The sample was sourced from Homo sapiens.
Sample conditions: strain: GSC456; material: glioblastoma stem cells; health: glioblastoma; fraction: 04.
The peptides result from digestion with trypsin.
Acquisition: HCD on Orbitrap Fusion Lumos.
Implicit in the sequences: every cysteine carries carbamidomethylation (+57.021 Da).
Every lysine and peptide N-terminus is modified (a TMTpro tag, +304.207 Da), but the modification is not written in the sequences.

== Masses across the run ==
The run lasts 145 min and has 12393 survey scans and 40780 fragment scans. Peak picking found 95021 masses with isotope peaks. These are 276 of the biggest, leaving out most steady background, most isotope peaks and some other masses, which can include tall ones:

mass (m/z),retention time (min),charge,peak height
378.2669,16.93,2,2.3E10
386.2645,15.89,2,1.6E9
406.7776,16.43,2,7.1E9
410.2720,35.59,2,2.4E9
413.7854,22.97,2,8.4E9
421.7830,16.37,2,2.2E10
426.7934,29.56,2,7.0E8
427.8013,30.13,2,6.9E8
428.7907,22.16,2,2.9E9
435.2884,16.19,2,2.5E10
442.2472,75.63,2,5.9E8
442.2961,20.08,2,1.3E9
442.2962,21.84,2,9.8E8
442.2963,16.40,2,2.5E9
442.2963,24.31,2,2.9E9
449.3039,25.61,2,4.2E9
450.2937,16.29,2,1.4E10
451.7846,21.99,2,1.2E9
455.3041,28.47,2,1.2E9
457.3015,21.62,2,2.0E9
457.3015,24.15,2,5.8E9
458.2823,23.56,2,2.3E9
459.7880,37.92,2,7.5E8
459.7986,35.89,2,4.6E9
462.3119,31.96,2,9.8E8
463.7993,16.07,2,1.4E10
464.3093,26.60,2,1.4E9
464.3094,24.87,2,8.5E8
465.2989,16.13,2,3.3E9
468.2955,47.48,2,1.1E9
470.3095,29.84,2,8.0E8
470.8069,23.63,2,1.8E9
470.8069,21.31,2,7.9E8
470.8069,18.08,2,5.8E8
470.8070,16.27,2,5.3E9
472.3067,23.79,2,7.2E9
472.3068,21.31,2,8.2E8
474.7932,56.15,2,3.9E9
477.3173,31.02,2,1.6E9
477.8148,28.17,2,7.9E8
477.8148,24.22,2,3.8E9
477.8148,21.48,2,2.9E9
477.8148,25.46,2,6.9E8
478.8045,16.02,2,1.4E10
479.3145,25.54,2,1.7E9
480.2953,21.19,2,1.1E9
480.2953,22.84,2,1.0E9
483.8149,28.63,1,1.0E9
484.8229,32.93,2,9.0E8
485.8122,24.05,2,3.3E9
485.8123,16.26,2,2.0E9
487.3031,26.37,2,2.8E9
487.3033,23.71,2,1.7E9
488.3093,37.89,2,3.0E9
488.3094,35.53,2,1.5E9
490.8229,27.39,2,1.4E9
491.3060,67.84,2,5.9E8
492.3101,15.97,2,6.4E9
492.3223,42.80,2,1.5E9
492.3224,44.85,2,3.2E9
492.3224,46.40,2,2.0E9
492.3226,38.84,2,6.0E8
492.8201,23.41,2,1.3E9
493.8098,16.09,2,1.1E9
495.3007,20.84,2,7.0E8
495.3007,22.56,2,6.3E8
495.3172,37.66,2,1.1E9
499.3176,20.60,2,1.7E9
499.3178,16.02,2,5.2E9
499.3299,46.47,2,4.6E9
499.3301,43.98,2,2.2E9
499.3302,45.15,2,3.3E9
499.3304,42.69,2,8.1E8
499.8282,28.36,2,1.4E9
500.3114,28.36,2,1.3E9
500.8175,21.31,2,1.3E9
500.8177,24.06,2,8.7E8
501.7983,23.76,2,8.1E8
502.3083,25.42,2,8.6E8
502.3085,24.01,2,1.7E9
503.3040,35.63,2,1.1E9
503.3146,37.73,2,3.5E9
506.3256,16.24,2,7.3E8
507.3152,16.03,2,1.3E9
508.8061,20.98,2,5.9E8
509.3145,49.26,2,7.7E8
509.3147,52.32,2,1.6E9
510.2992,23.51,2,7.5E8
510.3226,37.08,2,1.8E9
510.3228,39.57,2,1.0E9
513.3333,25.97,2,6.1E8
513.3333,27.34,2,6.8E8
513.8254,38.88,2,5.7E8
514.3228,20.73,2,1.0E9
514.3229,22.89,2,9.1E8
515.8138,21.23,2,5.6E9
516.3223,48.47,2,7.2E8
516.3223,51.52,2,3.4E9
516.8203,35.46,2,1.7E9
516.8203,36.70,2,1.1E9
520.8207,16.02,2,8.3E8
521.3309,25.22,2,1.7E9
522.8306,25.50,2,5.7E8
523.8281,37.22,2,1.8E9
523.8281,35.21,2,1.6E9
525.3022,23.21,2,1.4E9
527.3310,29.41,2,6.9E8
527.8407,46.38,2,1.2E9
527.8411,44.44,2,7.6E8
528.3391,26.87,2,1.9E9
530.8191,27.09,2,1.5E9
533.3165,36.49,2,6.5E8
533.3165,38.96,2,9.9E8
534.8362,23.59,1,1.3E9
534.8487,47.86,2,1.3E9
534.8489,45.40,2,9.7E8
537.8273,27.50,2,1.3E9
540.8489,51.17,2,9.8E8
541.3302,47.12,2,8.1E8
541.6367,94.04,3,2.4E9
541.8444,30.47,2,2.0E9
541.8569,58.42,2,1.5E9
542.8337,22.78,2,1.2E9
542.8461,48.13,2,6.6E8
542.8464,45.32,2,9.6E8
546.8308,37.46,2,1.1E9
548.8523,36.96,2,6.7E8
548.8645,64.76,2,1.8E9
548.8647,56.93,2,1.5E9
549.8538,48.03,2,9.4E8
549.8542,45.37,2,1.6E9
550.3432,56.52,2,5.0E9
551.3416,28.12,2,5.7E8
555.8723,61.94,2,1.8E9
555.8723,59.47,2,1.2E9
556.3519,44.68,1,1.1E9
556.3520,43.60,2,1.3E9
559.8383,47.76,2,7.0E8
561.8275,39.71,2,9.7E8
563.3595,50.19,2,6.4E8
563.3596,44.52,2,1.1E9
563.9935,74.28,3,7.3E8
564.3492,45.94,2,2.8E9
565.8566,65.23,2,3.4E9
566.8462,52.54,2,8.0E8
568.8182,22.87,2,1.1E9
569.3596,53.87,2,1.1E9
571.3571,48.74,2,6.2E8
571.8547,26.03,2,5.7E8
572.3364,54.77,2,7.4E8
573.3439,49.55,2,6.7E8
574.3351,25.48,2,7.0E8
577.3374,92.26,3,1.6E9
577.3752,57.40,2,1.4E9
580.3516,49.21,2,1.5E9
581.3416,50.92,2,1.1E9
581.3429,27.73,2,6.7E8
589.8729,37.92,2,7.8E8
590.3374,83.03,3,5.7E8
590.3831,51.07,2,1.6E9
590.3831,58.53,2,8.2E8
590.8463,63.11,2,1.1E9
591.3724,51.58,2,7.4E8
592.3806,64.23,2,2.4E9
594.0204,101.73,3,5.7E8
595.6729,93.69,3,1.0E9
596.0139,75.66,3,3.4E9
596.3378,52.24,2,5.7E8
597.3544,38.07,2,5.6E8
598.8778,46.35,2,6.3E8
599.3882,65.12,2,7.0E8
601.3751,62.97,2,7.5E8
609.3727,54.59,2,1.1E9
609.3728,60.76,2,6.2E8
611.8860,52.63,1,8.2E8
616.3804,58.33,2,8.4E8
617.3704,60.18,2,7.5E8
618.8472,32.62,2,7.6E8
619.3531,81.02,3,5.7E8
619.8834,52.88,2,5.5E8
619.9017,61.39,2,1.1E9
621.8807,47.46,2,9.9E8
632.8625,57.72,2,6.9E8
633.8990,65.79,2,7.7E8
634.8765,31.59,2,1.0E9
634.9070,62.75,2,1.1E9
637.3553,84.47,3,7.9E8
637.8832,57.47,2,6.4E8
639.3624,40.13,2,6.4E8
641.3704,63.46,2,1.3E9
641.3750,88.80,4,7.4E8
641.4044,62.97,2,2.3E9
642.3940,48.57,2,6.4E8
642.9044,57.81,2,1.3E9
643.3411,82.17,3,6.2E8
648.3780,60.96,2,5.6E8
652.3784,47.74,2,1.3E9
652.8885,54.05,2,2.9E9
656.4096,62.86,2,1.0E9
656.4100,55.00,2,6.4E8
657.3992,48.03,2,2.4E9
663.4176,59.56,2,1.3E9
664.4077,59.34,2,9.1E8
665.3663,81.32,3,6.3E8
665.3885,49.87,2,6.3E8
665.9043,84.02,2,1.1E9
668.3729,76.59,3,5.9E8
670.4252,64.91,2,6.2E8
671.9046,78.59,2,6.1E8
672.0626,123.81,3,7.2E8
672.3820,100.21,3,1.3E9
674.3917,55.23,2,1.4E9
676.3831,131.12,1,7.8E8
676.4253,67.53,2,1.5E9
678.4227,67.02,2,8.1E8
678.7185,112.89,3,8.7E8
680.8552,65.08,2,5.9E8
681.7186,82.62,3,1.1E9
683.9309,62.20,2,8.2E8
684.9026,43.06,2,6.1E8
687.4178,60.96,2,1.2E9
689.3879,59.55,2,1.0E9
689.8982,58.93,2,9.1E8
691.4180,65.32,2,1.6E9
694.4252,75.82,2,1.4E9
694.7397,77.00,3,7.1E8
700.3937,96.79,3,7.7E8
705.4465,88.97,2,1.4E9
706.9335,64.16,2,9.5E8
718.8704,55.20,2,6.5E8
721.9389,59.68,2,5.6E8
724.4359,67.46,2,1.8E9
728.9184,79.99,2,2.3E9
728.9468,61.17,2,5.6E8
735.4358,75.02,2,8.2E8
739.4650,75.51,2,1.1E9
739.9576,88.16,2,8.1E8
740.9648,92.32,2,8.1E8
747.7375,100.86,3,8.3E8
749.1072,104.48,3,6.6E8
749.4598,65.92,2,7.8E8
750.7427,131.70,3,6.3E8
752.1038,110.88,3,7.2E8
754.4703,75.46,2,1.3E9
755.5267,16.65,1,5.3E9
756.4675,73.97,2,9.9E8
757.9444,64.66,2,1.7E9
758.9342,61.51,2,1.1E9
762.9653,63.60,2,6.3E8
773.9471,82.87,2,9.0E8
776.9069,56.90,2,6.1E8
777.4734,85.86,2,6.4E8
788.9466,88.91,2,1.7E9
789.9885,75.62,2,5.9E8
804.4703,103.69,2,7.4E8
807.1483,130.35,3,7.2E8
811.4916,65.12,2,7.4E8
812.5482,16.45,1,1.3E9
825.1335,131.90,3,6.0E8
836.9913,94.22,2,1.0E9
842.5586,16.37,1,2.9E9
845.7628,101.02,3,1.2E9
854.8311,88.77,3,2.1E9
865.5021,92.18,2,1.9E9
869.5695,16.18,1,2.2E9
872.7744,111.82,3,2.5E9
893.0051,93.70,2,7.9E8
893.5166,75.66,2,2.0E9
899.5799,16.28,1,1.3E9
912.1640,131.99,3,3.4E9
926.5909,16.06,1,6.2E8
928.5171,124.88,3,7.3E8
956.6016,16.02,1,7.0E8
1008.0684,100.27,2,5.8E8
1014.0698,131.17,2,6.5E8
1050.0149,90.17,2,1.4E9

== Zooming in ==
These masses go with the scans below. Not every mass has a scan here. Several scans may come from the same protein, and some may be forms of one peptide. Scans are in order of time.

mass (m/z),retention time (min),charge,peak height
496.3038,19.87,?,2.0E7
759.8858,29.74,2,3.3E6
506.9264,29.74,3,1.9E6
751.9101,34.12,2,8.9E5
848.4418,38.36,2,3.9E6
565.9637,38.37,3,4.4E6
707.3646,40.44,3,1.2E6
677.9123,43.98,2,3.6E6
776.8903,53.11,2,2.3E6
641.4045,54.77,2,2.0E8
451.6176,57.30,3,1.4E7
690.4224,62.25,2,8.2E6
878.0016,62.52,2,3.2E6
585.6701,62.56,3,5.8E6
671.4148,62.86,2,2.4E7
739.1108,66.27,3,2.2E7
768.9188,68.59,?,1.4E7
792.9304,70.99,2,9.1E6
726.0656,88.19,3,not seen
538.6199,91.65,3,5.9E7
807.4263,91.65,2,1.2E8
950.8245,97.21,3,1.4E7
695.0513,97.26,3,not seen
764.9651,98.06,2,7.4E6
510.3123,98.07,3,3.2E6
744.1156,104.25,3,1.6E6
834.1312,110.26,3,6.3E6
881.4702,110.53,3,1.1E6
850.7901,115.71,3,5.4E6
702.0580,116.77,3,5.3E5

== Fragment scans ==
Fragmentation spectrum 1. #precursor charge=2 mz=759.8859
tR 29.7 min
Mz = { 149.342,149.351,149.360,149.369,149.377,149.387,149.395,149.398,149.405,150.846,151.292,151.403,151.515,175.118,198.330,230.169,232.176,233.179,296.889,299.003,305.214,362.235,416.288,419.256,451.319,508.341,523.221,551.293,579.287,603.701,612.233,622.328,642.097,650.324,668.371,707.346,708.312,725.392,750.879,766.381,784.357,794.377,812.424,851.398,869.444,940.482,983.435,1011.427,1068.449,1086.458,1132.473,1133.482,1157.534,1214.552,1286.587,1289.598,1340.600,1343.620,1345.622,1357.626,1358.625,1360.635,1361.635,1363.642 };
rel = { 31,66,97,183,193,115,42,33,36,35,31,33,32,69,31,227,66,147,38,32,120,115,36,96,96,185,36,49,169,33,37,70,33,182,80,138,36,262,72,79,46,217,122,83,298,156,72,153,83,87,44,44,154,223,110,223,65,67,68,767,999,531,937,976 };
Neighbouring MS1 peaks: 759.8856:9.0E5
Top hit: GGCAGSGCGK
Conf.: secure, 99%
Interpreted peaks:
| m/z | ion |
|---|---|
| 451.319 | y1 |
| 508.341 | y2 |
| 668.371 | y3 |
| 725.392 | y4 |
| 812.424 | y5 |
| 869.444 | y6 |
| 940.482 | y7 |
| 1157.534 | y9 |
| 362.235 | b1 |
| 419.256 | b2 |
| 579.287 | b3 |
| 650.324 | b4 |
| 707.346 | b5 |
| 794.377 | b6 |
| 851.398 | b7 |
| 1011.427 | b8 |
| 1068.449 | b9 |
| 551.293 | a3 |
| 622.328 | a4 |
| 766.381 | a6 |
| 983.435 | a8 |
| 750.879 | parent-H2O²⁺ |
| 305.214 | intact tag |

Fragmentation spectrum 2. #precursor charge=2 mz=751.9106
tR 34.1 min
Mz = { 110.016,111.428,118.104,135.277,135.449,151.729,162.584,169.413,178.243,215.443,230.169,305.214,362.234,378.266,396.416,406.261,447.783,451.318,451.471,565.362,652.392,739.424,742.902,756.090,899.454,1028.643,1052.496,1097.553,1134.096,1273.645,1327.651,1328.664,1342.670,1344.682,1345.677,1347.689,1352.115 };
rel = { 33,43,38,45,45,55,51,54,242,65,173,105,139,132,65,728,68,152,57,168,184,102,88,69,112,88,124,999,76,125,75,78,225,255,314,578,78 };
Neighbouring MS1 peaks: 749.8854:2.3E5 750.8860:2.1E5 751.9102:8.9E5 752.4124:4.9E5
Top hit: TPTCSSNK
Conf.: probable, 95%
Interpreted peaks:
| m/z | ion |
|---|---|
| 451.318 | y1 |
| 565.362 | y2 |
| 652.392 | y3 |
| 739.424 | y4 |
| 899.454 | y5 |
| 1097.553 | y7 |
| 406.261 | b1 |
| 1052.496 | b7 |
| 378.266 | a1 |
| 742.902 | parent-H2O²⁺ |
| 305.214 | intact tag |

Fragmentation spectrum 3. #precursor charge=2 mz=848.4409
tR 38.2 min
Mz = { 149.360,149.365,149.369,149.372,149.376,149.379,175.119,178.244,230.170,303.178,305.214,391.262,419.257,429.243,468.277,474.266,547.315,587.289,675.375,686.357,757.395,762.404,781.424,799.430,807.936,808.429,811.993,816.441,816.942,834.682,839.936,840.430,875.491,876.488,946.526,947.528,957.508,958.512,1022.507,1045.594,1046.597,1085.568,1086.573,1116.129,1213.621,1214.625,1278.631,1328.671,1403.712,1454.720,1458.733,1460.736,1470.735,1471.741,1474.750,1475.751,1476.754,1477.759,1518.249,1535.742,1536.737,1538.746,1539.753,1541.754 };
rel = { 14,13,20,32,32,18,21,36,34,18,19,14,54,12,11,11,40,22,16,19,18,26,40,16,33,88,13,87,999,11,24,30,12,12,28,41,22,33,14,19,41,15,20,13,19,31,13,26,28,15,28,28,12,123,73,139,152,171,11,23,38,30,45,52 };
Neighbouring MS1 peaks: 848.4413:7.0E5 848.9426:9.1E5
Top hit: NQQSLAVSNM(ox)GAR
Conf.: probable, 90%
Interpreted peaks:
| m/z | ion |
|---|---|
| 175.119 | y1 |
| 303.178 | y3 |
| 419.257 | b1 |
| 547.315 | b2 |
| 675.375 | b3 |
| 762.404 | b4 |
| 875.491 | b5 |
| 946.526 | b6 |
| 1045.594 | b7 |
| 587.289 | y6-CH4SO |
| 686.357 | y7-CH4SO |
| 757.395 | y8-CH4SO |
| 957.508 | y10-CH4SO |
| 1085.568 | y11-CH4SO |
| 1213.621 | y12-CH4SO |
| 391.262 | a1 |
| 816.441 | parent-CH4SO²⁺ |
| 305.214 | intact tag |
| 876.488 | b5+i |
| 1086.573 | y11-CH4SO+i |

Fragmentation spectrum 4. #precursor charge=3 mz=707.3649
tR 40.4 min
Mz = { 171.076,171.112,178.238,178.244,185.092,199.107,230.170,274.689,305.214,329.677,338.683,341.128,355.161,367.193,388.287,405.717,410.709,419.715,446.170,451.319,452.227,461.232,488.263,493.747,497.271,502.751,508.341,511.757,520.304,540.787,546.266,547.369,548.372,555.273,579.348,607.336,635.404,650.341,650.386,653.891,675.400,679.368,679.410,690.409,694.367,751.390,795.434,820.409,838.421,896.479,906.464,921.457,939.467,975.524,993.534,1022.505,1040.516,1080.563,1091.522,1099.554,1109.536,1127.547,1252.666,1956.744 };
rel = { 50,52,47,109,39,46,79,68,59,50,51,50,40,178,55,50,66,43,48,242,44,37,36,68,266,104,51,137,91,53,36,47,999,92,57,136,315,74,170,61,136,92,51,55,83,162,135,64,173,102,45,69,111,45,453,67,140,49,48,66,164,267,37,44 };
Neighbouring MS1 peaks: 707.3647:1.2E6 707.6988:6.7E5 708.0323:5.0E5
Top hit: GSASSGSTTSPTCSPK
Conf.: secure, 99%
Interpreted peaks:
| m/z | ion |
|---|---|
| 451.319 | y1 |
| 548.372 | y2 |
| 274.689 | y2²⁺ |
| 635.404 | y3 |
| 795.434 | y4 |
| 896.479 | y5 |
| 993.534 | y6 |
| 497.271 | y6²⁺ |
| 1080.563 | y7 |
| 540.787 | y7²⁺ |
| 520.304 | b3 |
| 607.336 | b4 |
| 694.367 | b5 |
| 751.390 | b6 |
| 838.421 | b7 |
| 939.467 | b8 |
| 1040.516 | b9 |
| 1127.547 | b10 |
| 975.524 | y6-H2O |
| 488.263 | y6-H2O²⁺ |
| 820.409 | b7-H2O |
| 921.457 | b8-H2O |
| 1022.505 | b9-H2O |
| 1109.536 | b10-H2O |
| 1099.554 | a10 |
| 171.112 | internal PT-CO |
| 185.092 | internal SP |
| 199.107 | internal PT |
| 446.170 | internal SPTC |
| 305.214 | intact tag |

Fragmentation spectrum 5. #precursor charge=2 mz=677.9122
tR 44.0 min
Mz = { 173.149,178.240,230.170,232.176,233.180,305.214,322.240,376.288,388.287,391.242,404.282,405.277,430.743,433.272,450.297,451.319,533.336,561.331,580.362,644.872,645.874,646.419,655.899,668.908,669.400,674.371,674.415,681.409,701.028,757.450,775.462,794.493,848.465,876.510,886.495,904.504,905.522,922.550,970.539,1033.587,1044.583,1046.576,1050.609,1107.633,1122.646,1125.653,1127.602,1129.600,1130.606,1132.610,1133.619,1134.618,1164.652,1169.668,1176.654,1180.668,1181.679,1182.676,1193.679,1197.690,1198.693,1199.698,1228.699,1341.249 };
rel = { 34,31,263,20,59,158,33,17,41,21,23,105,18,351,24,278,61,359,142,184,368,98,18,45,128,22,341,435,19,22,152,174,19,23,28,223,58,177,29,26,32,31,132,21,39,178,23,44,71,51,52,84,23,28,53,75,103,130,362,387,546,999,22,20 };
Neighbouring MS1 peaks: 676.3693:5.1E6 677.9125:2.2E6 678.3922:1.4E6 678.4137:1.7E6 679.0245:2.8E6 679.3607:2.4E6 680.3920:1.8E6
Top hit: GAQITEK
Conf.: favoured, 75%
Interpreted peaks:
| m/z | ion |
|---|---|
| 451.319 | y1 |
| 580.362 | y2 |
| 681.409 | y3 |
| 794.493 | y4 |
| 922.550 | y5 |
| 433.272 | b2 |
| 561.331 | b3 |
| 674.415 | b4 |
| 775.462 | b5 |
| 904.504 | b6 |
| 905.522 | y5-NH3 |
| 757.450 | b5-H2O |
| 886.495 | b6-H2O |
| 405.277 | a2 |
| 533.336 | a3 |
| 646.419 | a4 |
| 876.510 | a6 |
| 668.908 | parent-H2O²⁺ |
| 669.400 | parent-NH3²⁺ |
| 305.214 | intact tag |

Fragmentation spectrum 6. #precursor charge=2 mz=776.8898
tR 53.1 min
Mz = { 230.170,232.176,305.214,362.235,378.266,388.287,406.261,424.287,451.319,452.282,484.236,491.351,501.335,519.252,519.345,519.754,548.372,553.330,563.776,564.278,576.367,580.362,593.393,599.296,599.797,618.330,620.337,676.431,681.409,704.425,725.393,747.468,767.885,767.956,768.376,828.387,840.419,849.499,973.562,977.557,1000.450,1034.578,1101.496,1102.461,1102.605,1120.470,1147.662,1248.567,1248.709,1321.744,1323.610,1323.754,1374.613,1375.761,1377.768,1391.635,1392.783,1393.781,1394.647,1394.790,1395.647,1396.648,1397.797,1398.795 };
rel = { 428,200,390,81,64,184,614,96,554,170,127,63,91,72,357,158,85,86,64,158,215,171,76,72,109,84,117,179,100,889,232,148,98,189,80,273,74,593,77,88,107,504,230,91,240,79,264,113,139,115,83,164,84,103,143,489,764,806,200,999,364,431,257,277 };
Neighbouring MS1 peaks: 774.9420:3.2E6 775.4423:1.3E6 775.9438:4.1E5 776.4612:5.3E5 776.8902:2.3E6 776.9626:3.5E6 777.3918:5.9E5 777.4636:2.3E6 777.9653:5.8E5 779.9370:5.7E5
Top hit: FTCDCNK
Conf.: probable, 90%
Interpreted peaks:
| m/z | ion |
|---|---|
| 451.319 | y1 |
| 725.393 | y3 |
| 840.419 | y4 |
| 1000.450 | y5 |
| 1101.496 | y6 |
| 452.282 | b1 |
| 553.330 | b2 |
| 828.387 | b4 |
| 1102.461 | b6 |
| 424.287 | a1 |
| 767.885 | parent-H2O²⁺ |
| 768.376 | parent-NH3²⁺ |
| 305.214 | intact tag |

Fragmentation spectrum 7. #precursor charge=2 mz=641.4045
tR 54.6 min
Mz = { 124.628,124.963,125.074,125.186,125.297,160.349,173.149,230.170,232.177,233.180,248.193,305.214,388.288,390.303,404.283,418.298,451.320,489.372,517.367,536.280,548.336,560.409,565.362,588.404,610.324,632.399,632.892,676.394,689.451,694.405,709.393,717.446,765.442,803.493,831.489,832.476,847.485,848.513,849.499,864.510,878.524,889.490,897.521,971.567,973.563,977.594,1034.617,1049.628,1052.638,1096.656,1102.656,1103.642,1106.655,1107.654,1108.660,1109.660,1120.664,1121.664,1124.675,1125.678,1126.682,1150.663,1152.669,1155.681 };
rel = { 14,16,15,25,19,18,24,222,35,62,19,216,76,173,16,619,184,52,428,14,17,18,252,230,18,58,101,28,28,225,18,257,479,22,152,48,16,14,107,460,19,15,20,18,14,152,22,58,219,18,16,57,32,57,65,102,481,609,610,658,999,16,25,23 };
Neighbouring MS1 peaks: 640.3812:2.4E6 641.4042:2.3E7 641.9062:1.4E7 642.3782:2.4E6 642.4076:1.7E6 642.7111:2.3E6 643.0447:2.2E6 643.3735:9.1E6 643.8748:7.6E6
Top hit: IVAEGGK
Conf.: favoured, 75%
Interpreted peaks:
| m/z | ion |
|---|---|
| 451.320 | y1 |
| 565.362 | y3 |
| 694.405 | y4 |
| 765.442 | y5 |
| 864.510 | y6 |
| 418.298 | b1 |
| 517.367 | b2 |
| 588.404 | b3 |
| 717.446 | b4 |
| 831.489 | b6 |
| 548.336 | y3-NH3 |
| 676.394 | y4-H2O |
| 847.485 | y6-NH3 |
| 390.303 | a1 |
| 489.372 | a2 |
| 560.409 | a3 |
| 689.451 | a4 |
| 803.493 | a6 |
| 632.399 | parent-H2O²⁺ |
| 632.892 | parent-NH3²⁺ |
| 305.214 | intact tag |

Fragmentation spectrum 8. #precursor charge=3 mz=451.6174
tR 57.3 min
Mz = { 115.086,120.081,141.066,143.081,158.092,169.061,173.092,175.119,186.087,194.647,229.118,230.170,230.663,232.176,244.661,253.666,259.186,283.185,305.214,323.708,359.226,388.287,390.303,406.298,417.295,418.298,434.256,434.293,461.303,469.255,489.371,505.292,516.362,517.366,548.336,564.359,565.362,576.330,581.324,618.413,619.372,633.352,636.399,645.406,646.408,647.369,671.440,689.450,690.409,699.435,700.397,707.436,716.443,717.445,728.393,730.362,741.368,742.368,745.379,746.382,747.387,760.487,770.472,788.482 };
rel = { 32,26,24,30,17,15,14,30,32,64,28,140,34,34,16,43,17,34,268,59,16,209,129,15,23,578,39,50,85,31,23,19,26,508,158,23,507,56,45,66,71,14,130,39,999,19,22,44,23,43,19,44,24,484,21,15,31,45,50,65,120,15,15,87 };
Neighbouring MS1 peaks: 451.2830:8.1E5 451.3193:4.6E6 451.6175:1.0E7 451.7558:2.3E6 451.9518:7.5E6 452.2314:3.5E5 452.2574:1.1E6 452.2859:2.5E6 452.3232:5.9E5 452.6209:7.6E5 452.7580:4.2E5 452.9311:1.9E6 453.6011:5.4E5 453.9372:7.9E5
Top hit: IVEAANK
Conf.: secure, 98%
Interpreted peaks:
| m/z | ion |
|---|---|
| 565.362 | y2 |
| 283.185 | y2²⁺ |
| 636.399 | y3 |
| 707.436 | y4 |
| 418.298 | b1 |
| 517.366 | b2 |
| 646.408 | b3 |
| 717.445 | b4 |
| 788.482 | b5 |
| 434.293 | y1-NH3 |
| 548.336 | y2-NH3 |
| 619.372 | y3-NH3 |
| 690.409 | y4-NH3 |
| 699.435 | b4-H2O |
| 770.472 | b5-H2O |
| 390.303 | a1 |
| 489.371 | a2 |
| 618.413 | a3 |
| 689.450 | a4 |
| 760.487 | a5 |
| 115.086 | internal AA-CO |
| 143.081 | internal AA |
| 158.092 | internal AN-CO |
| 186.087 | internal AN |
| 229.118 | internal VE |
| 305.214 | intact tag |

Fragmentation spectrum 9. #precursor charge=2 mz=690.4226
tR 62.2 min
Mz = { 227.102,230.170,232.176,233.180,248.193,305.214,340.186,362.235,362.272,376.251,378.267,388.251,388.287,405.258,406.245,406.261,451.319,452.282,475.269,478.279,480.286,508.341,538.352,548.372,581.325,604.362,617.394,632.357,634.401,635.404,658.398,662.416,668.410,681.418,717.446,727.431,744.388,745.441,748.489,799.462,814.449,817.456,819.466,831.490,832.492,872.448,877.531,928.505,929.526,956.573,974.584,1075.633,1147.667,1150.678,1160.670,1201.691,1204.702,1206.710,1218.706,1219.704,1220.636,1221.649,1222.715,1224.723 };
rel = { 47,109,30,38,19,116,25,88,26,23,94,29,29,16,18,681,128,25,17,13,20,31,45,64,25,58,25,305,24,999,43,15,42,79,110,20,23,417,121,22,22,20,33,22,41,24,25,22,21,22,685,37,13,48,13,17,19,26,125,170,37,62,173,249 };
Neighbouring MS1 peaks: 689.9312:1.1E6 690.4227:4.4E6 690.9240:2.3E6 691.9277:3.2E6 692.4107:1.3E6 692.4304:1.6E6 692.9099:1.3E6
Top hit: TPEIPSK
Conf.: uncertain, 50%
Other possibilities: TPELPSK [uncertain, 50%]
Mass alone cannot separate the I and L versions.
Interpreted peaks for the leading candidate:
| m/z | ion |
|---|---|
| 451.319 | y1 |
| 538.352 | y2 |
| 635.404 | y3 |
| 748.489 | y4 |
| 877.531 | y5 |
| 974.584 | y6 |
| 406.261 | b1 |
| 632.357 | b3 |
| 745.441 | b4 |
| 929.526 | b6 |
| 617.394 | y3-H2O |
| 956.573 | y6-H2O |
| 727.431 | b4-H2O |
| 378.267 | a1 |
| 604.362 | a3 |
| 717.446 | a4 |
| 681.418 | parent-H2O²⁺ |
| 227.102 | internal PE |
| 340.186 | internal PEI |
| 305.214 | intact tag |

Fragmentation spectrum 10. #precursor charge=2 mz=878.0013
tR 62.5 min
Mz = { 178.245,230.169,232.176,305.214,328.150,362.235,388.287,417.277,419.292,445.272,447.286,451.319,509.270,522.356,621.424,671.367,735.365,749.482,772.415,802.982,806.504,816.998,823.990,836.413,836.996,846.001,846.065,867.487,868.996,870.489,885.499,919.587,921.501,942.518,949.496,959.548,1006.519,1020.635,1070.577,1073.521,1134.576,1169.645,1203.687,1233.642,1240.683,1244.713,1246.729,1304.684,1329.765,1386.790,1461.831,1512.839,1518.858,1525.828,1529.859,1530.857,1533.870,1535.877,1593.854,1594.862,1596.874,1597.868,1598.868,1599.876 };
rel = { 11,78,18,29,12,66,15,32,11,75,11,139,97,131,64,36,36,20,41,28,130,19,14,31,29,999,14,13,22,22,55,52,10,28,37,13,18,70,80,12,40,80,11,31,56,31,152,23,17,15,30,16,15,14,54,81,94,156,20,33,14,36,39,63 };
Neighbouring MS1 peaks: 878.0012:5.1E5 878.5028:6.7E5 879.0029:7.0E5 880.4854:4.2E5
Top hit: GM(ox)PETLGQVAK
Conf.: secure, 99%
Interpreted peaks:
| m/z | ion |
|---|---|
| 451.319 | y1 |
| 522.356 | y2 |
| 621.424 | y3 |
| 749.482 | y4 |
| 806.504 | y5 |
| 919.587 | y6 |
| 1020.635 | y7 |
| 1246.729 | y9 |
| 362.235 | b1 |
| 509.270 | b2 |
| 735.365 | b4 |
| 836.413 | b5 |
| 949.496 | b6 |
| 1006.519 | b7 |
| 1134.576 | b8 |
| 1233.642 | b9 |
| 1304.684 | b10 |
| 1329.765 | y10-CH4SO |
| 445.272 | b2-CH4SO |
| 671.367 | b4-CH4SO |
| 772.415 | b5-CH4SO |
| 885.499 | b6-CH4SO |
| 942.518 | b7-CH4SO |
| 1070.577 | b8-CH4SO |
| 1169.645 | b9-CH4SO |
| 1240.683 | b10-CH4SO |
| 921.501 | a6 |
| 846.001 | parent-CH4SO²⁺ |
| 868.996 | parent-H2O²⁺ |
| 328.150 | internal PET |
| 305.214 | intact tag |

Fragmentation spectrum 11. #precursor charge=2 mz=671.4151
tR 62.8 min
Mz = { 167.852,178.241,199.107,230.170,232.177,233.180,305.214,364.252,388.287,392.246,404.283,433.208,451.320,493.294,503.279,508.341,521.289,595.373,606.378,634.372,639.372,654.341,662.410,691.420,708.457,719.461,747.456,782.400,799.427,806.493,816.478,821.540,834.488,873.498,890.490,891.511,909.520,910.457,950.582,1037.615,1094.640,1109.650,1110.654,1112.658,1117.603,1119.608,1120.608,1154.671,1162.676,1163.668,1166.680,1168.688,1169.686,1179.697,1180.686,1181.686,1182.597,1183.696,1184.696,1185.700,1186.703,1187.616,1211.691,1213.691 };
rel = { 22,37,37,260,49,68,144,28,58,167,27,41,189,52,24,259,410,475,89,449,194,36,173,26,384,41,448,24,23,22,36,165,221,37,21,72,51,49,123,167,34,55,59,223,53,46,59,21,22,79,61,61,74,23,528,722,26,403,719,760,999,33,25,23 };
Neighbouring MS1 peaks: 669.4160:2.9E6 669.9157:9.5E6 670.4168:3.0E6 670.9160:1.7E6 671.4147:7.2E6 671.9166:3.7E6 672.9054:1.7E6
Top hit: SEILSGK
Conf.: secure, 99%
Interpreted peaks:
| m/z | ion |
|---|---|
| 451.320 | y1 |
| 508.341 | y2 |
| 595.373 | y3 |
| 708.457 | y4 |
| 821.540 | y5 |
| 950.582 | y6 |
| 392.246 | b1 |
| 521.289 | b2 |
| 634.372 | b3 |
| 747.456 | b4 |
| 834.488 | b5 |
| 891.511 | b6 |
| 503.279 | b2-H2O |
| 816.478 | b5-H2O |
| 873.498 | b6-H2O |
| 364.252 | a1 |
| 493.294 | a2 |
| 606.378 | a3 |
| 719.461 | a4 |
| 806.493 | a5 |
| 662.410 | parent-H2O²⁺ |
| 305.214 | intact tag |

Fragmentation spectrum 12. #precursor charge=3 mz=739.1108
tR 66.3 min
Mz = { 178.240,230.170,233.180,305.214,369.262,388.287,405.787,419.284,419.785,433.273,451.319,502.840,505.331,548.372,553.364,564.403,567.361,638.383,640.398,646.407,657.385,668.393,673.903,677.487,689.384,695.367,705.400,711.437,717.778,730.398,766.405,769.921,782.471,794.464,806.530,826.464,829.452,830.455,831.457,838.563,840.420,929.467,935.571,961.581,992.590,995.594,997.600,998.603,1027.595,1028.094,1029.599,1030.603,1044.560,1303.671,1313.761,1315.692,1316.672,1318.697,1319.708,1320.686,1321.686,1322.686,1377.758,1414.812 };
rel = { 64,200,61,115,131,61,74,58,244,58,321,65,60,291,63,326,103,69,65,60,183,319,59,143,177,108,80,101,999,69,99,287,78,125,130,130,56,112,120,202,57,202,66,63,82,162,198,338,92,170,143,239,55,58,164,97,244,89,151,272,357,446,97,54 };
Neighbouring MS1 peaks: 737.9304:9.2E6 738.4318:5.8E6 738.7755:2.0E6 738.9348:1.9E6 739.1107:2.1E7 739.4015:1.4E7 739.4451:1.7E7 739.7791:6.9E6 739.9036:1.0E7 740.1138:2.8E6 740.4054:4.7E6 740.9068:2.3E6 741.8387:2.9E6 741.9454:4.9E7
Top hit: KTPPTM(ox)EEILK
Conf.: secure, 99%
Interpreted peaks:
| m/z | ion |
|---|---|
| 451.319 | y1 |
| 564.403 | y2 |
| 677.487 | y3 |
| 806.530 | y4 |
| 935.571 | y5 |
| 1377.758 | y9 |
| 689.384 | y9²⁺ |
| 369.262 | b1²⁺ |
| 838.563 | b2 |
| 419.785 | b2²⁺ |
| 567.361 | b5²⁺ |
| 705.400 | b7²⁺ |
| 769.921 | b8²⁺ |
| 826.464 | b9²⁺ |
| 1313.761 | y9-CH4SO |
| 657.385 | y9-CH4SO²⁺ |
| 1414.812 | y10-CH4SO |
| 717.778 | parent-CH4SO³⁺ |
| 305.214 | intact tag |
Further peaks fit a co-eluting peptide: QFDAYPK, charge 2, m/z 738.92; its peaks: y2 548.372, b3 695.367, y3 711.437, b4 766.405, y4 782.471, b5 929.467

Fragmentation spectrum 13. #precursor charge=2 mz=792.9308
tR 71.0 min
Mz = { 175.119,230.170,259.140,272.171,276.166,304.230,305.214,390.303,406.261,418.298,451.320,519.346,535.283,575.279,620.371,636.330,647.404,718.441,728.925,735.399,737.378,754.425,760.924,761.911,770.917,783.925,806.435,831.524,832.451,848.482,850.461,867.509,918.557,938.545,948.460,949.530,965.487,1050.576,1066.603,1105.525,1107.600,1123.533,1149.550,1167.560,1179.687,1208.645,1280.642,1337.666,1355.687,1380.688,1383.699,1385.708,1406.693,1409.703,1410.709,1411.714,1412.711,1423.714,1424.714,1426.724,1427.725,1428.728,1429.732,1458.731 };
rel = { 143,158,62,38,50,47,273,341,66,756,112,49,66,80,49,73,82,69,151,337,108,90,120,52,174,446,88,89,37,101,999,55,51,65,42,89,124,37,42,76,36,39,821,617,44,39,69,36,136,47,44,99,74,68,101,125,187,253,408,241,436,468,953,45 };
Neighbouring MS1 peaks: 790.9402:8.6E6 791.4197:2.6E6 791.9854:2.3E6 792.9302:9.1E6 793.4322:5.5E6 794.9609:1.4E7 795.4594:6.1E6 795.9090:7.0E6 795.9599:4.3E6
Top hit: LW(ox)DLTTGTTTR
Conf.: probable, 90%
Interpreted peaks:
| m/z | ion |
|---|---|
| 175.119 | y1 |
| 276.166 | y2 |
| 535.283 | y5 |
| 636.330 | y6 |
| 737.378 | y7 |
| 850.461 | y8 |
| 965.487 | y9 |
| 1167.560 | y10 |
| 418.298 | b1 |
| 620.371 | b2 |
| 735.399 | b3 |
| 848.482 | b4 |
| 949.530 | b5 |
| 1050.576 | b6 |
| 1107.600 | b7 |
| 1208.645 | b8 |
| 259.140 | y2-NH3 |
| 832.451 | y8-H2O |
| 948.460 | y9-NH3 |
| 1149.550 | y10-H2O |
| 575.279 | y10-H2O²⁺ |
| 390.303 | a1 |
| 783.925 | parent-H2O²⁺ |
| 305.214 | intact tag |

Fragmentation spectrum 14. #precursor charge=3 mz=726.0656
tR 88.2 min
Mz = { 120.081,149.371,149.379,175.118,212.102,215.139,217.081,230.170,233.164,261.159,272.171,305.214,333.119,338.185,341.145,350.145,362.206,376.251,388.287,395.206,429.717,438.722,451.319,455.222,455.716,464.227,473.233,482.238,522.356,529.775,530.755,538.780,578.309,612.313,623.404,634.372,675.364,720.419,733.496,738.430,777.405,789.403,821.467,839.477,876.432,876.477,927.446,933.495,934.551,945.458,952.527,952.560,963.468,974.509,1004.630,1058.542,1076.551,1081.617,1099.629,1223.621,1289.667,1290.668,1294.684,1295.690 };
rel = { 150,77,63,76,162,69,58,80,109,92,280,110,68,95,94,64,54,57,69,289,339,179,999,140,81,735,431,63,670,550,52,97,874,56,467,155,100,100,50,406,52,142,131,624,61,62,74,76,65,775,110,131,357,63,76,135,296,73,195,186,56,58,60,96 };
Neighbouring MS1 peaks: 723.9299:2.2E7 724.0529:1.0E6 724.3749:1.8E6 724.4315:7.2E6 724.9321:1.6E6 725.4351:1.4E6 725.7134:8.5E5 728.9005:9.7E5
Top hit: unidentified

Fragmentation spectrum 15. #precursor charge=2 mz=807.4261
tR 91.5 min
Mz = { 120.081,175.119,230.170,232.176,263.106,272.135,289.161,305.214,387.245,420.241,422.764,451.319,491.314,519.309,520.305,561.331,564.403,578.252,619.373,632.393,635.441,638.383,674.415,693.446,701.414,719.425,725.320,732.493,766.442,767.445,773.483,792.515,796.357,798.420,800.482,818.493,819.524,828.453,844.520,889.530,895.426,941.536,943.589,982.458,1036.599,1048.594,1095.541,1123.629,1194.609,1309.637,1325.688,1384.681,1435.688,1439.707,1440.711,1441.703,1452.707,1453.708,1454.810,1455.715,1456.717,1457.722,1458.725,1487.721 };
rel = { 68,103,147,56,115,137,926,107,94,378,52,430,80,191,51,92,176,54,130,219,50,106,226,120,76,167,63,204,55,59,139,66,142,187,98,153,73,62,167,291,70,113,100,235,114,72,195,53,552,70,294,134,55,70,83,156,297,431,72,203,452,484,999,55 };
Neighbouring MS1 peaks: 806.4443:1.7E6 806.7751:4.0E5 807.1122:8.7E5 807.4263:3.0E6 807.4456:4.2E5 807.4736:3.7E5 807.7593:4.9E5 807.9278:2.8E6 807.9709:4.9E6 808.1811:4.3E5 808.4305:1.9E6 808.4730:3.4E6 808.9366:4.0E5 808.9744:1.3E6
Top hit: DVLSVAFSSDNR
Conf.: secure, 99%
Interpreted peaks:
| m/z | ion |
|---|---|
| 175.119 | y1 |
| 289.161 | y2 |
| 578.252 | y5 |
| 725.320 | y6 |
| 796.357 | y7 |
| 895.426 | y8 |
| 982.458 | y9 |
| 1095.541 | y10 |
| 1194.609 | y11 |
| 420.241 | b1 |
| 519.309 | b2 |
| 632.393 | b3 |
| 719.425 | b4 |
| 818.493 | b5 |
| 889.530 | b6 |
| 1036.599 | b7 |
| 1123.629 | b8 |
| 1325.688 | b10 |
| 272.135 | y2-NH3 |
| 701.414 | b4-H2O |
| 800.482 | b5-H2O |
| 491.314 | a2 |
| 798.420 | parent-H2O²⁺ |
| 120.081 | F immonium |
| 305.214 | intact tag |
Further peaks fit a co-eluting peptide: SQVFSTAADGQTQVEIK, charge 3, m/z 806.44; its peaks: y1 451.319, b2 520.305, y2 564.403, b3 619.373, y3 693.446, b4 766.442, y4 792.515

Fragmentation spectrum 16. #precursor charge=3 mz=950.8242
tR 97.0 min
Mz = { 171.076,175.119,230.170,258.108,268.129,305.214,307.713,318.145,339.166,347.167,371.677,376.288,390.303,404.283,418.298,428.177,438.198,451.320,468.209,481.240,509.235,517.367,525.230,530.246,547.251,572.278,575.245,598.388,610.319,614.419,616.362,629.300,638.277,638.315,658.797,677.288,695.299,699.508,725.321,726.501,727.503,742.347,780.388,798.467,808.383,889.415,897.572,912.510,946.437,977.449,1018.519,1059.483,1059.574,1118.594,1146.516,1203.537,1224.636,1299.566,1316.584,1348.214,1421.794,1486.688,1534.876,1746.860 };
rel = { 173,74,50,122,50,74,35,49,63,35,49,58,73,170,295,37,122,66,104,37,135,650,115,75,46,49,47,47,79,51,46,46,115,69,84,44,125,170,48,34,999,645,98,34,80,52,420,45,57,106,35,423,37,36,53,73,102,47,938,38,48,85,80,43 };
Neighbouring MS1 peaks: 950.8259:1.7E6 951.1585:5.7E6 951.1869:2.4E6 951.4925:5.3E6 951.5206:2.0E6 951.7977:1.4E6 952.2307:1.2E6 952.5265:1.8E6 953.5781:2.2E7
Top hit: IVPLP(ox)GPP(ox)GAEGLP(ox)GSP(ox)GFP(ox)GPQGDR
Conf.: favoured, 70%
Interpreted peaks:
| m/z | ion |
|---|---|
| 175.119 | y1 |
| 347.167 | y3 |
| 572.278 | y5 |
| 629.300 | y6 |
| 742.347 | y7 |
| 371.677 | y7²⁺ |
| 889.415 | y8 |
| 946.437 | y9 |
| 1059.483 | y10 |
| 530.246 | y10²⁺ |
| 1146.516 | y11 |
| 1203.537 | y12 |
| 1316.584 | y13 |
| 658.797 | y13²⁺ |
| 1486.688 | y15 |
| 977.449 | y20²⁺ |
| 418.298 | b1 |
| 517.367 | b2 |
| 614.419 | b3 |
| 727.503 | b4 |
| 897.572 | b6 |
| 1421.794 | b12 |
| 1534.876 | b13 |
| 725.321 | y7-NH3 |
| 1299.566 | y13-NH3 |
| 390.303 | a1 |
| 699.508 | a4 |
| 171.076 | internal P(ox)G |
| 258.108 | internal GAE |
| 268.129 | internal P(ox)GP |
| 318.145 | internal P(ox)GF |
| 339.166 | internal PP(ox)GA |
| 428.177 | internal P(ox)GAEG |
| 438.198 | internal P(ox)GPP(ox)G |
| 468.209 | internal PP(ox)GAE |
| 509.235 | internal P(ox)GPP(ox)GA |
| 525.230 | internal PP(ox)GAEG |
| 575.245 | internal P(ox)GSP(ox)GF |
| 305.214 | intact tag |

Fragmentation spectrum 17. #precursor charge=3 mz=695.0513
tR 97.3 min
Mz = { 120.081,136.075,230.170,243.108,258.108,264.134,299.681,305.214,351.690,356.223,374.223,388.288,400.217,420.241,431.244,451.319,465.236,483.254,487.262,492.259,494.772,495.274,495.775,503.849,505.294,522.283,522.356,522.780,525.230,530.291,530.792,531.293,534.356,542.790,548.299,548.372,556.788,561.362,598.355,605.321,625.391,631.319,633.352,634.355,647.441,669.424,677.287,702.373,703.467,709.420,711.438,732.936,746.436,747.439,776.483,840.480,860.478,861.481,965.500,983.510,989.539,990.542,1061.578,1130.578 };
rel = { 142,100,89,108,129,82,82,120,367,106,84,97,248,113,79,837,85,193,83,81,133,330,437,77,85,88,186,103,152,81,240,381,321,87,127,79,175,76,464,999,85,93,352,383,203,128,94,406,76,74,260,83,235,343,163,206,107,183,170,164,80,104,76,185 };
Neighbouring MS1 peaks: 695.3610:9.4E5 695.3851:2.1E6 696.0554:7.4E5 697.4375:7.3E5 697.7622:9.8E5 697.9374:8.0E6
Top hit: DQGPPPSFLELM(ox)K
Conf.: secure, 99%
Interpreted peaks:
| m/z | ion |
|---|---|
| 451.319 | y1 |
| 598.355 | y2 |
| 299.681 | y2²⁺ |
| 711.438 | y3 |
| 356.223 | y3²⁺ |
| 840.480 | y4 |
| 420.241 | b1 |
| 548.299 | b2 |
| 605.321 | b3 |
| 702.373 | b4 |
| 983.510 | b7 |
| 1130.578 | b8 |
| 534.356 | y2-CH4SO |
| 647.441 | y3-CH4SO |
| 776.483 | y4-CH4SO |
| 634.355 | y8-NH3²⁺ |
| 530.291 | b2-H2O |
| 965.500 | b7-H2O |
| 120.081 | F immonium |
| 305.214 | intact tag |

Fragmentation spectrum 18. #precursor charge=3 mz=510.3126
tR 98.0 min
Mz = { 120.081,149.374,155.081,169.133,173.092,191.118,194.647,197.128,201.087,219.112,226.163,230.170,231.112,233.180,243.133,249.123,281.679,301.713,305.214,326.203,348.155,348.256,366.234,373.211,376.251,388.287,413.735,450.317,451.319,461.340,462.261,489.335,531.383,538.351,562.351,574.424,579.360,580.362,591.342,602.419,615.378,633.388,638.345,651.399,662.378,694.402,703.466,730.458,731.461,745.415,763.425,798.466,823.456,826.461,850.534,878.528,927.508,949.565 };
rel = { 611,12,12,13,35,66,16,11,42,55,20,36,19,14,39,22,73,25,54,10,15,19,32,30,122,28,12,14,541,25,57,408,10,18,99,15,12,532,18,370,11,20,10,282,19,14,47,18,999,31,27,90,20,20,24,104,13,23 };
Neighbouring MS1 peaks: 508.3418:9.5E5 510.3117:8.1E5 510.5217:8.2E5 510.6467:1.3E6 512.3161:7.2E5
Top hit: AILEFAEK
Conf.: secure, 99%
Interpreted peaks:
| m/z | ion |
|---|---|
| 451.319 | y1 |
| 226.163 | y1²⁺ |
| 580.362 | y2 |
| 651.399 | y3 |
| 326.203 | y3²⁺ |
| 798.466 | y4 |
| 927.508 | y5 |
| 376.251 | b1 |
| 489.335 | b2 |
| 602.419 | b3 |
| 731.461 | b4 |
| 878.528 | b5 |
| 949.565 | b6 |
| 562.351 | y2-H2O |
| 281.679 | y2-H2O²⁺ |
| 633.388 | y3-H2O |
| 348.256 | a1 |
| 461.340 | a2 |
| 574.424 | a3 |
| 703.466 | a4 |
| 850.534 | a5 |
| 173.092 | internal AE-CO |
| 191.118 | internal FA-CO |
| 201.087 | internal AE |
| 219.112 | internal FA |
| 243.133 | internal LE |
| 348.155 | internal EFA |
| 120.081 | F immonium |
| 305.214 | intact tag |

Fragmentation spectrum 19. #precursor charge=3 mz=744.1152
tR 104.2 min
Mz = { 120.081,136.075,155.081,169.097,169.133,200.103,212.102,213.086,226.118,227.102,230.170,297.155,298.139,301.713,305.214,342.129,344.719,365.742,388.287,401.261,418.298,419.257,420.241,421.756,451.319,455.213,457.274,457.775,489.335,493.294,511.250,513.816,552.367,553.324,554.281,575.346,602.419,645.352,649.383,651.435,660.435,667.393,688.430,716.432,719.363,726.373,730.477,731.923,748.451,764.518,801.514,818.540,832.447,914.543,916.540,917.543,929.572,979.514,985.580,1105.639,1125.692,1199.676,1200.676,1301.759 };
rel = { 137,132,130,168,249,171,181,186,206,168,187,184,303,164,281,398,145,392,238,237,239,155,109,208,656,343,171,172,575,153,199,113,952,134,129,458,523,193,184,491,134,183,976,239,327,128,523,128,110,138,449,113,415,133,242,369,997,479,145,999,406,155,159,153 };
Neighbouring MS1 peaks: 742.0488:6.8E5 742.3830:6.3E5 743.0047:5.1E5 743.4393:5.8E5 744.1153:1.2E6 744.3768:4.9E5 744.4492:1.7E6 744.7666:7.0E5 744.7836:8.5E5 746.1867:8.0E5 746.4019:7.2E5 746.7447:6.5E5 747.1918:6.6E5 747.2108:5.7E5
Top hit: LALQAQPVPDELVTK
Conf.: secure, 99%
Interpreted peaks:
| m/z | ion |
|---|---|
| 451.319 | y1 |
| 552.367 | y2 |
| 651.435 | y3 |
| 764.518 | y4 |
| 1105.639 | y7 |
| 553.324 | y7²⁺ |
| 1301.759 | y9 |
| 418.298 | b1 |
| 489.335 | b2 |
| 602.419 | b3 |
| 730.477 | b4 |
| 801.514 | b5 |
| 929.572 | b6 |
| 1125.692 | b8 |
| 297.155 | internal AQP |
| 342.129 | internal PDE |
| 455.213 | internal PDEL |
| 554.281 | internal PDELV |
| 305.214 | intact tag |

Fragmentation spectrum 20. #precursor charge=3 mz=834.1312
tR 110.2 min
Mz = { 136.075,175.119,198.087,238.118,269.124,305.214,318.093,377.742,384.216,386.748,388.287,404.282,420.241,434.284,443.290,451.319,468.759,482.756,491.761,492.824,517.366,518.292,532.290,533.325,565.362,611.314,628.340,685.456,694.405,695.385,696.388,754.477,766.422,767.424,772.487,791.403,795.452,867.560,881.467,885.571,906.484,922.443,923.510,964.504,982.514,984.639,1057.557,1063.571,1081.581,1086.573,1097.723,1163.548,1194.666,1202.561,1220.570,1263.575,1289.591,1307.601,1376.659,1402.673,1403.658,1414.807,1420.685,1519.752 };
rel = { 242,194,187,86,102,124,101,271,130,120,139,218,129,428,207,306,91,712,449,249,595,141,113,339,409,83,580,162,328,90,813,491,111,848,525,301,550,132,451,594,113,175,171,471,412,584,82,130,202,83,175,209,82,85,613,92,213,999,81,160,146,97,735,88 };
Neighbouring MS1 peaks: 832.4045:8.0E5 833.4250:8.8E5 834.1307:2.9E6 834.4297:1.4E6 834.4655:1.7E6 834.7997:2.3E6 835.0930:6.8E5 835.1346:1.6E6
Top hit: VLPASLVISDDYQTENK
Conf.: secure, 99%
Interpreted peaks:
| m/z | ion |
|---|---|
| 451.319 | y1 |
| 565.362 | y2 |
| 694.405 | y3 |
| 795.452 | y4 |
| 923.510 | y5 |
| 1086.573 | y6 |
| 1403.658 | y9 |
| 404.282 | b1 |
| 517.366 | b2 |
| 685.456 | b4 |
| 772.487 | b5 |
| 885.571 | b6 |
| 984.639 | b7 |
| 1097.723 | b8 |
| 1414.807 | b11 |
| 906.484 | y5-NH3 |
| 754.477 | b5-H2O |
| 867.560 | b6-H2O |
| 318.093 | internal SDD |
| 136.075 | Y immonium |
| 305.214 | intact tag |

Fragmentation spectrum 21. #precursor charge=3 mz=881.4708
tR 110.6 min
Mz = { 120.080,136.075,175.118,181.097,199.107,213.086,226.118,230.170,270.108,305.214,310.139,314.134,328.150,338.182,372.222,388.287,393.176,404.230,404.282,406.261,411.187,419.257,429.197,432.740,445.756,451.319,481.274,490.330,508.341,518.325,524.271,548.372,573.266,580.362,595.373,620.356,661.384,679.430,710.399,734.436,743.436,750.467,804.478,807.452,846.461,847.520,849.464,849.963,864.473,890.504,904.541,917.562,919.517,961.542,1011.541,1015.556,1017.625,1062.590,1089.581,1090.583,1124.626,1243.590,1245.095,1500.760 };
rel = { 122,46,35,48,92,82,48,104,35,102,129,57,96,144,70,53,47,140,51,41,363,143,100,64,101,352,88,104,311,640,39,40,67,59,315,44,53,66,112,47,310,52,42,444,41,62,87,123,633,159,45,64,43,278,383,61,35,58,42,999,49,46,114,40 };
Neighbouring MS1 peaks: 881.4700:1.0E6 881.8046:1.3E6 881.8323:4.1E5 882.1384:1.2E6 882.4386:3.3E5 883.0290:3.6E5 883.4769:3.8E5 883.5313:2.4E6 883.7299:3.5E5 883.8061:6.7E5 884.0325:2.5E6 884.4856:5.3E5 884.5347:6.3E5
Top hit: NVPQFAEPTETLFGPDSGK
Conf.: secure, 99%
Interpreted peaks:
| m/z | ion |
|---|---|
| 451.319 | y1 |
| 508.341 | y2 |
| 595.373 | y3 |
| 710.399 | y4 |
| 807.452 | y5 |
| 404.230 | y5²⁺ |
| 864.473 | y6 |
| 432.740 | y6²⁺ |
| 1011.541 | y7 |
| 1124.626 | y8 |
| 419.257 | b1 |
| 518.325 | b2 |
| 743.436 | b4 |
| 890.504 | b5 |
| 961.542 | b6 |
| 1090.583 | b7 |
| 846.461 | y6-H2O |
| 1500.760 | b11-H2O |
| 490.330 | a2 |
| 1062.590 | a7 |
| 181.097 | internal PT-H2O |
| 199.107 | internal PT |
| 213.086 | internal PD |
| 226.118 | internal PQ |
| 270.108 | internal GPD |
| 310.139 | internal EPT-H2O |
| 328.150 | internal EPT |
| 429.197 | internal PTET |
| 573.266 | internal PQFAE |
| 120.080 | F immonium |
| 305.214 | intact tag |

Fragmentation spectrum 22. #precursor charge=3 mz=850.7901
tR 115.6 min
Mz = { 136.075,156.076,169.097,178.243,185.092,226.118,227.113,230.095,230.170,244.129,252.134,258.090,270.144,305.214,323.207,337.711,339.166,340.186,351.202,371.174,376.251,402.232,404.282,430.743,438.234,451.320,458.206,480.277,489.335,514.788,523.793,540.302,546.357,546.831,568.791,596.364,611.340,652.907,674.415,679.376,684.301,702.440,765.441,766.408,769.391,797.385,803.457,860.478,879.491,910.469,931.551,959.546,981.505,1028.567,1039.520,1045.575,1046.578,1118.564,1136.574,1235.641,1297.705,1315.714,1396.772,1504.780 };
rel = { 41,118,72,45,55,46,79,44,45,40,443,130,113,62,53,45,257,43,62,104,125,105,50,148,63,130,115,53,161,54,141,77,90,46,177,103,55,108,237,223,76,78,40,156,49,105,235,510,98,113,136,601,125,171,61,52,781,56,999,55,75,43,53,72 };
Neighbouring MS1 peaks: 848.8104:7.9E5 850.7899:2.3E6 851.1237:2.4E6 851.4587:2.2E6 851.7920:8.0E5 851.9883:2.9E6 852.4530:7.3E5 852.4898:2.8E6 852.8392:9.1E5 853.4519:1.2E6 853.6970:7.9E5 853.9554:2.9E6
Top hit: ALGQEGVSPATVPCISPELLAH
Conf.: secure, 99%
Interpreted peaks:
| m/z | ion |
|---|---|
| 156.076 | y1 |
| 227.113 | y2 |
| 679.376 | y6 |
| 766.408 | y7 |
| 879.491 | y8 |
| 1039.520 | y9 |
| 1136.574 | y10 |
| 568.791 | y10²⁺ |
| 1235.641 | y11 |
| 1504.780 | y14 |
| 376.251 | b1 |
| 489.335 | b2 |
| 546.357 | b3 |
| 674.415 | b4 |
| 803.457 | b5 |
| 860.478 | b6 |
| 959.546 | b7 |
| 1046.578 | b8 |
| 1315.714 | b11 |
| 1118.564 | y10-H2O |
| 1028.567 | b8-H2O |
| 1297.705 | b11-H2O |
| 1396.772 | b12-H2O |
| 931.551 | a7 |
| 169.097 | internal PA |
| 185.092 | internal SP |
| 226.118 | internal GVS-H2O |
| 230.095 | internal PC-CO |
| 244.129 | internal GVS |
| 252.134 | internal PAT-H2O |
| 258.090 | internal PC |
| 270.144 | internal PAT |
| 340.186 | internal PEL |
| 371.174 | internal PCI |
| 458.206 | internal TVPC |
| 684.301 | internal PCISPE |
| 305.214 | intact tag |

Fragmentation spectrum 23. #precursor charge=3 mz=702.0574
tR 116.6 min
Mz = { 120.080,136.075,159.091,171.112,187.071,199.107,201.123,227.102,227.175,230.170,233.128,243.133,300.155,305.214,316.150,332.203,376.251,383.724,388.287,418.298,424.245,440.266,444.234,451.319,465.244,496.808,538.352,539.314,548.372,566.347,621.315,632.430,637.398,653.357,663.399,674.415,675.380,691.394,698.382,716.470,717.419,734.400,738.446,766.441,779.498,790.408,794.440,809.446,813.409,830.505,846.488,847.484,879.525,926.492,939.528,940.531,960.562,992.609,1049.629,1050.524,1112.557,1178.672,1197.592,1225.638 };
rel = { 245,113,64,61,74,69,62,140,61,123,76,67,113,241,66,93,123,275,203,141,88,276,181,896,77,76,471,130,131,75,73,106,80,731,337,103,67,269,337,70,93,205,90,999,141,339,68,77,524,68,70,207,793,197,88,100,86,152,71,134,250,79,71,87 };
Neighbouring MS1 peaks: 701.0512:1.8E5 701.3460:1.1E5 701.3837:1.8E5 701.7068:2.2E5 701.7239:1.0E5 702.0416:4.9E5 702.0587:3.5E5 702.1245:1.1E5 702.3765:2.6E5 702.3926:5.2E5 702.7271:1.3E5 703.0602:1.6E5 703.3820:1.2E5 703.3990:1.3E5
Top hit: AYNILIGELDCSK
Conf.: secure, 99%
Interpreted peaks:
| m/z | ion |
|---|---|
| 451.319 | y1 |
| 538.352 | y2 |
| 698.382 | y3 |
| 813.409 | y4 |
| 926.492 | y5 |
| 1112.557 | y7 |
| 1225.638 | y8 |
| 376.251 | b1 |
| 539.314 | b2 |
| 653.357 | b3 |
| 766.441 | b4 |
| 879.525 | b5 |
| 992.609 | b6 |
| 1049.629 | b7 |
| 1178.672 | b8 |
| 738.446 | a4 |
| 171.112 | internal IG |
| 187.071 | internal GE |
| 227.175 | internal IL |
| 243.133 | internal EL |
| 300.155 | internal IGE |
| 136.075 | Y immonium |
| 305.214 | intact tag |

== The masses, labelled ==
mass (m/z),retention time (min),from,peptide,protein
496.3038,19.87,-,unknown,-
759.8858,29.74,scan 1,GGCAGSGCGK,COL4A1
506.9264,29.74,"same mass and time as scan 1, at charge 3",GGCAGSGCGK,COL4A1
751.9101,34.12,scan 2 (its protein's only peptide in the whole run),TPTCSSNK,SIMC1 (rests on one peptide)
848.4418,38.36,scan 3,NQQSLAVSNM(ox)GAR,PTPN9
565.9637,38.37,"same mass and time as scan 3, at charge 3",NQQSLAVSNM(ox)GAR,PTPN9
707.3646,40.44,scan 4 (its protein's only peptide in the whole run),GSASSGSTTSPTCSPK,SAMD14 (rests on one peptide)
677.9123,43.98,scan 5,GAQITEK (uncertain),-
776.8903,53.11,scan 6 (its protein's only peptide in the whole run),FTCDCNK,JAG1 (rests on one peptide)
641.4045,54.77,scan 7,IVAEGGK (uncertain),-
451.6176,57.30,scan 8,IVEAANK,NDUFAF2
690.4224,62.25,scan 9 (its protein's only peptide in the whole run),TPEIPSK (I or L uncertain),CRY2 (or a close relative) (rests on one peptide)
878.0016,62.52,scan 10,GM(ox)PETLGQVAK,TTI2
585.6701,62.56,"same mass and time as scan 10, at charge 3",GM(ox)PETLGQVAK,TTI2
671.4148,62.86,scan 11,SEILSGK,PTPN9
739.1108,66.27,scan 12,KTPPTM(ox)EEILK,NDUFAF2
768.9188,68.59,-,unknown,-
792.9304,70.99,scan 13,LW(ox)DLTTGTTTR,RACK1
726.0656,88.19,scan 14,unknown,-
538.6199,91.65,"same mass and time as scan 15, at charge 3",DVLSVAFSSDNR,RACK1
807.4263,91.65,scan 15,DVLSVAFSSDNR,RACK1
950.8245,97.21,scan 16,IVPLP(ox)GPP(ox)GAEGLP(ox)GSP(ox)GFP(ox)GPQGDR (uncertain),"COL4A1, if the peptide is right"
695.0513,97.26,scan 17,DQGPPPSFLELM(ox)K,PNMA2
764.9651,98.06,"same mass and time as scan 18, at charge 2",AILEFAEK,PTPN9
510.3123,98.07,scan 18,AILEFAEK,PTPN9
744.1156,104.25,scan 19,LALQAQPVPDELVTK,ANK1
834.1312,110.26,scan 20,VLPASLVISDDYQTENK,TTI2
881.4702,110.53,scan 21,NVPQFAEPTETLFGPDSGK,GGNBP2
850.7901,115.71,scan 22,ALGQEGVSPATVPCISPELLAH,PNMA2
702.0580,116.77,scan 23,AYNILIGELDCSK,GGNBP2

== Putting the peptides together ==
- Scans 3, 11 and 18: 3 peptides of Tyrosine-protein phosphatase non-receptor type 9 (PTPN9, P43378). These scans cover residues 89-95, 489-501 and 570-577 of its 593 residues.
- Scans 8 and 12: 2 peptides of NADH dehydrogenase [ubiquinone] 1 alpha subcomplex assembly factor 2 (NDUFAF2, Q8N183). These scans cover residues 51-57 and 80-90 of its 169 residues.
- Scans 10 and 20: 2 peptides of TELO2-interacting protein 2 (TTI2, Q6NXR4). These scans cover residues 77-87 and 248-264 of its 508 residues.
- Scans 13 and 15: 2 peptides of Small ribosomal subunit protein RACK1 (RACK1, P63244). These scans cover residues 89-99 and 107-118 of its 317 residues.
- Scans 17 and 22: 2 peptides of Paraneoplastic antigen Ma2 (PNMA2, Q9UL42). These scans cover residues 123-144 and 317-329 of its 364 residues.
- Scans 21 and 23: 2 peptides of Gametogenetin-binding protein 2 (GGNBP2, Q9H3C7). These scans cover residues 226-238 and 603-621 of its 697 residues.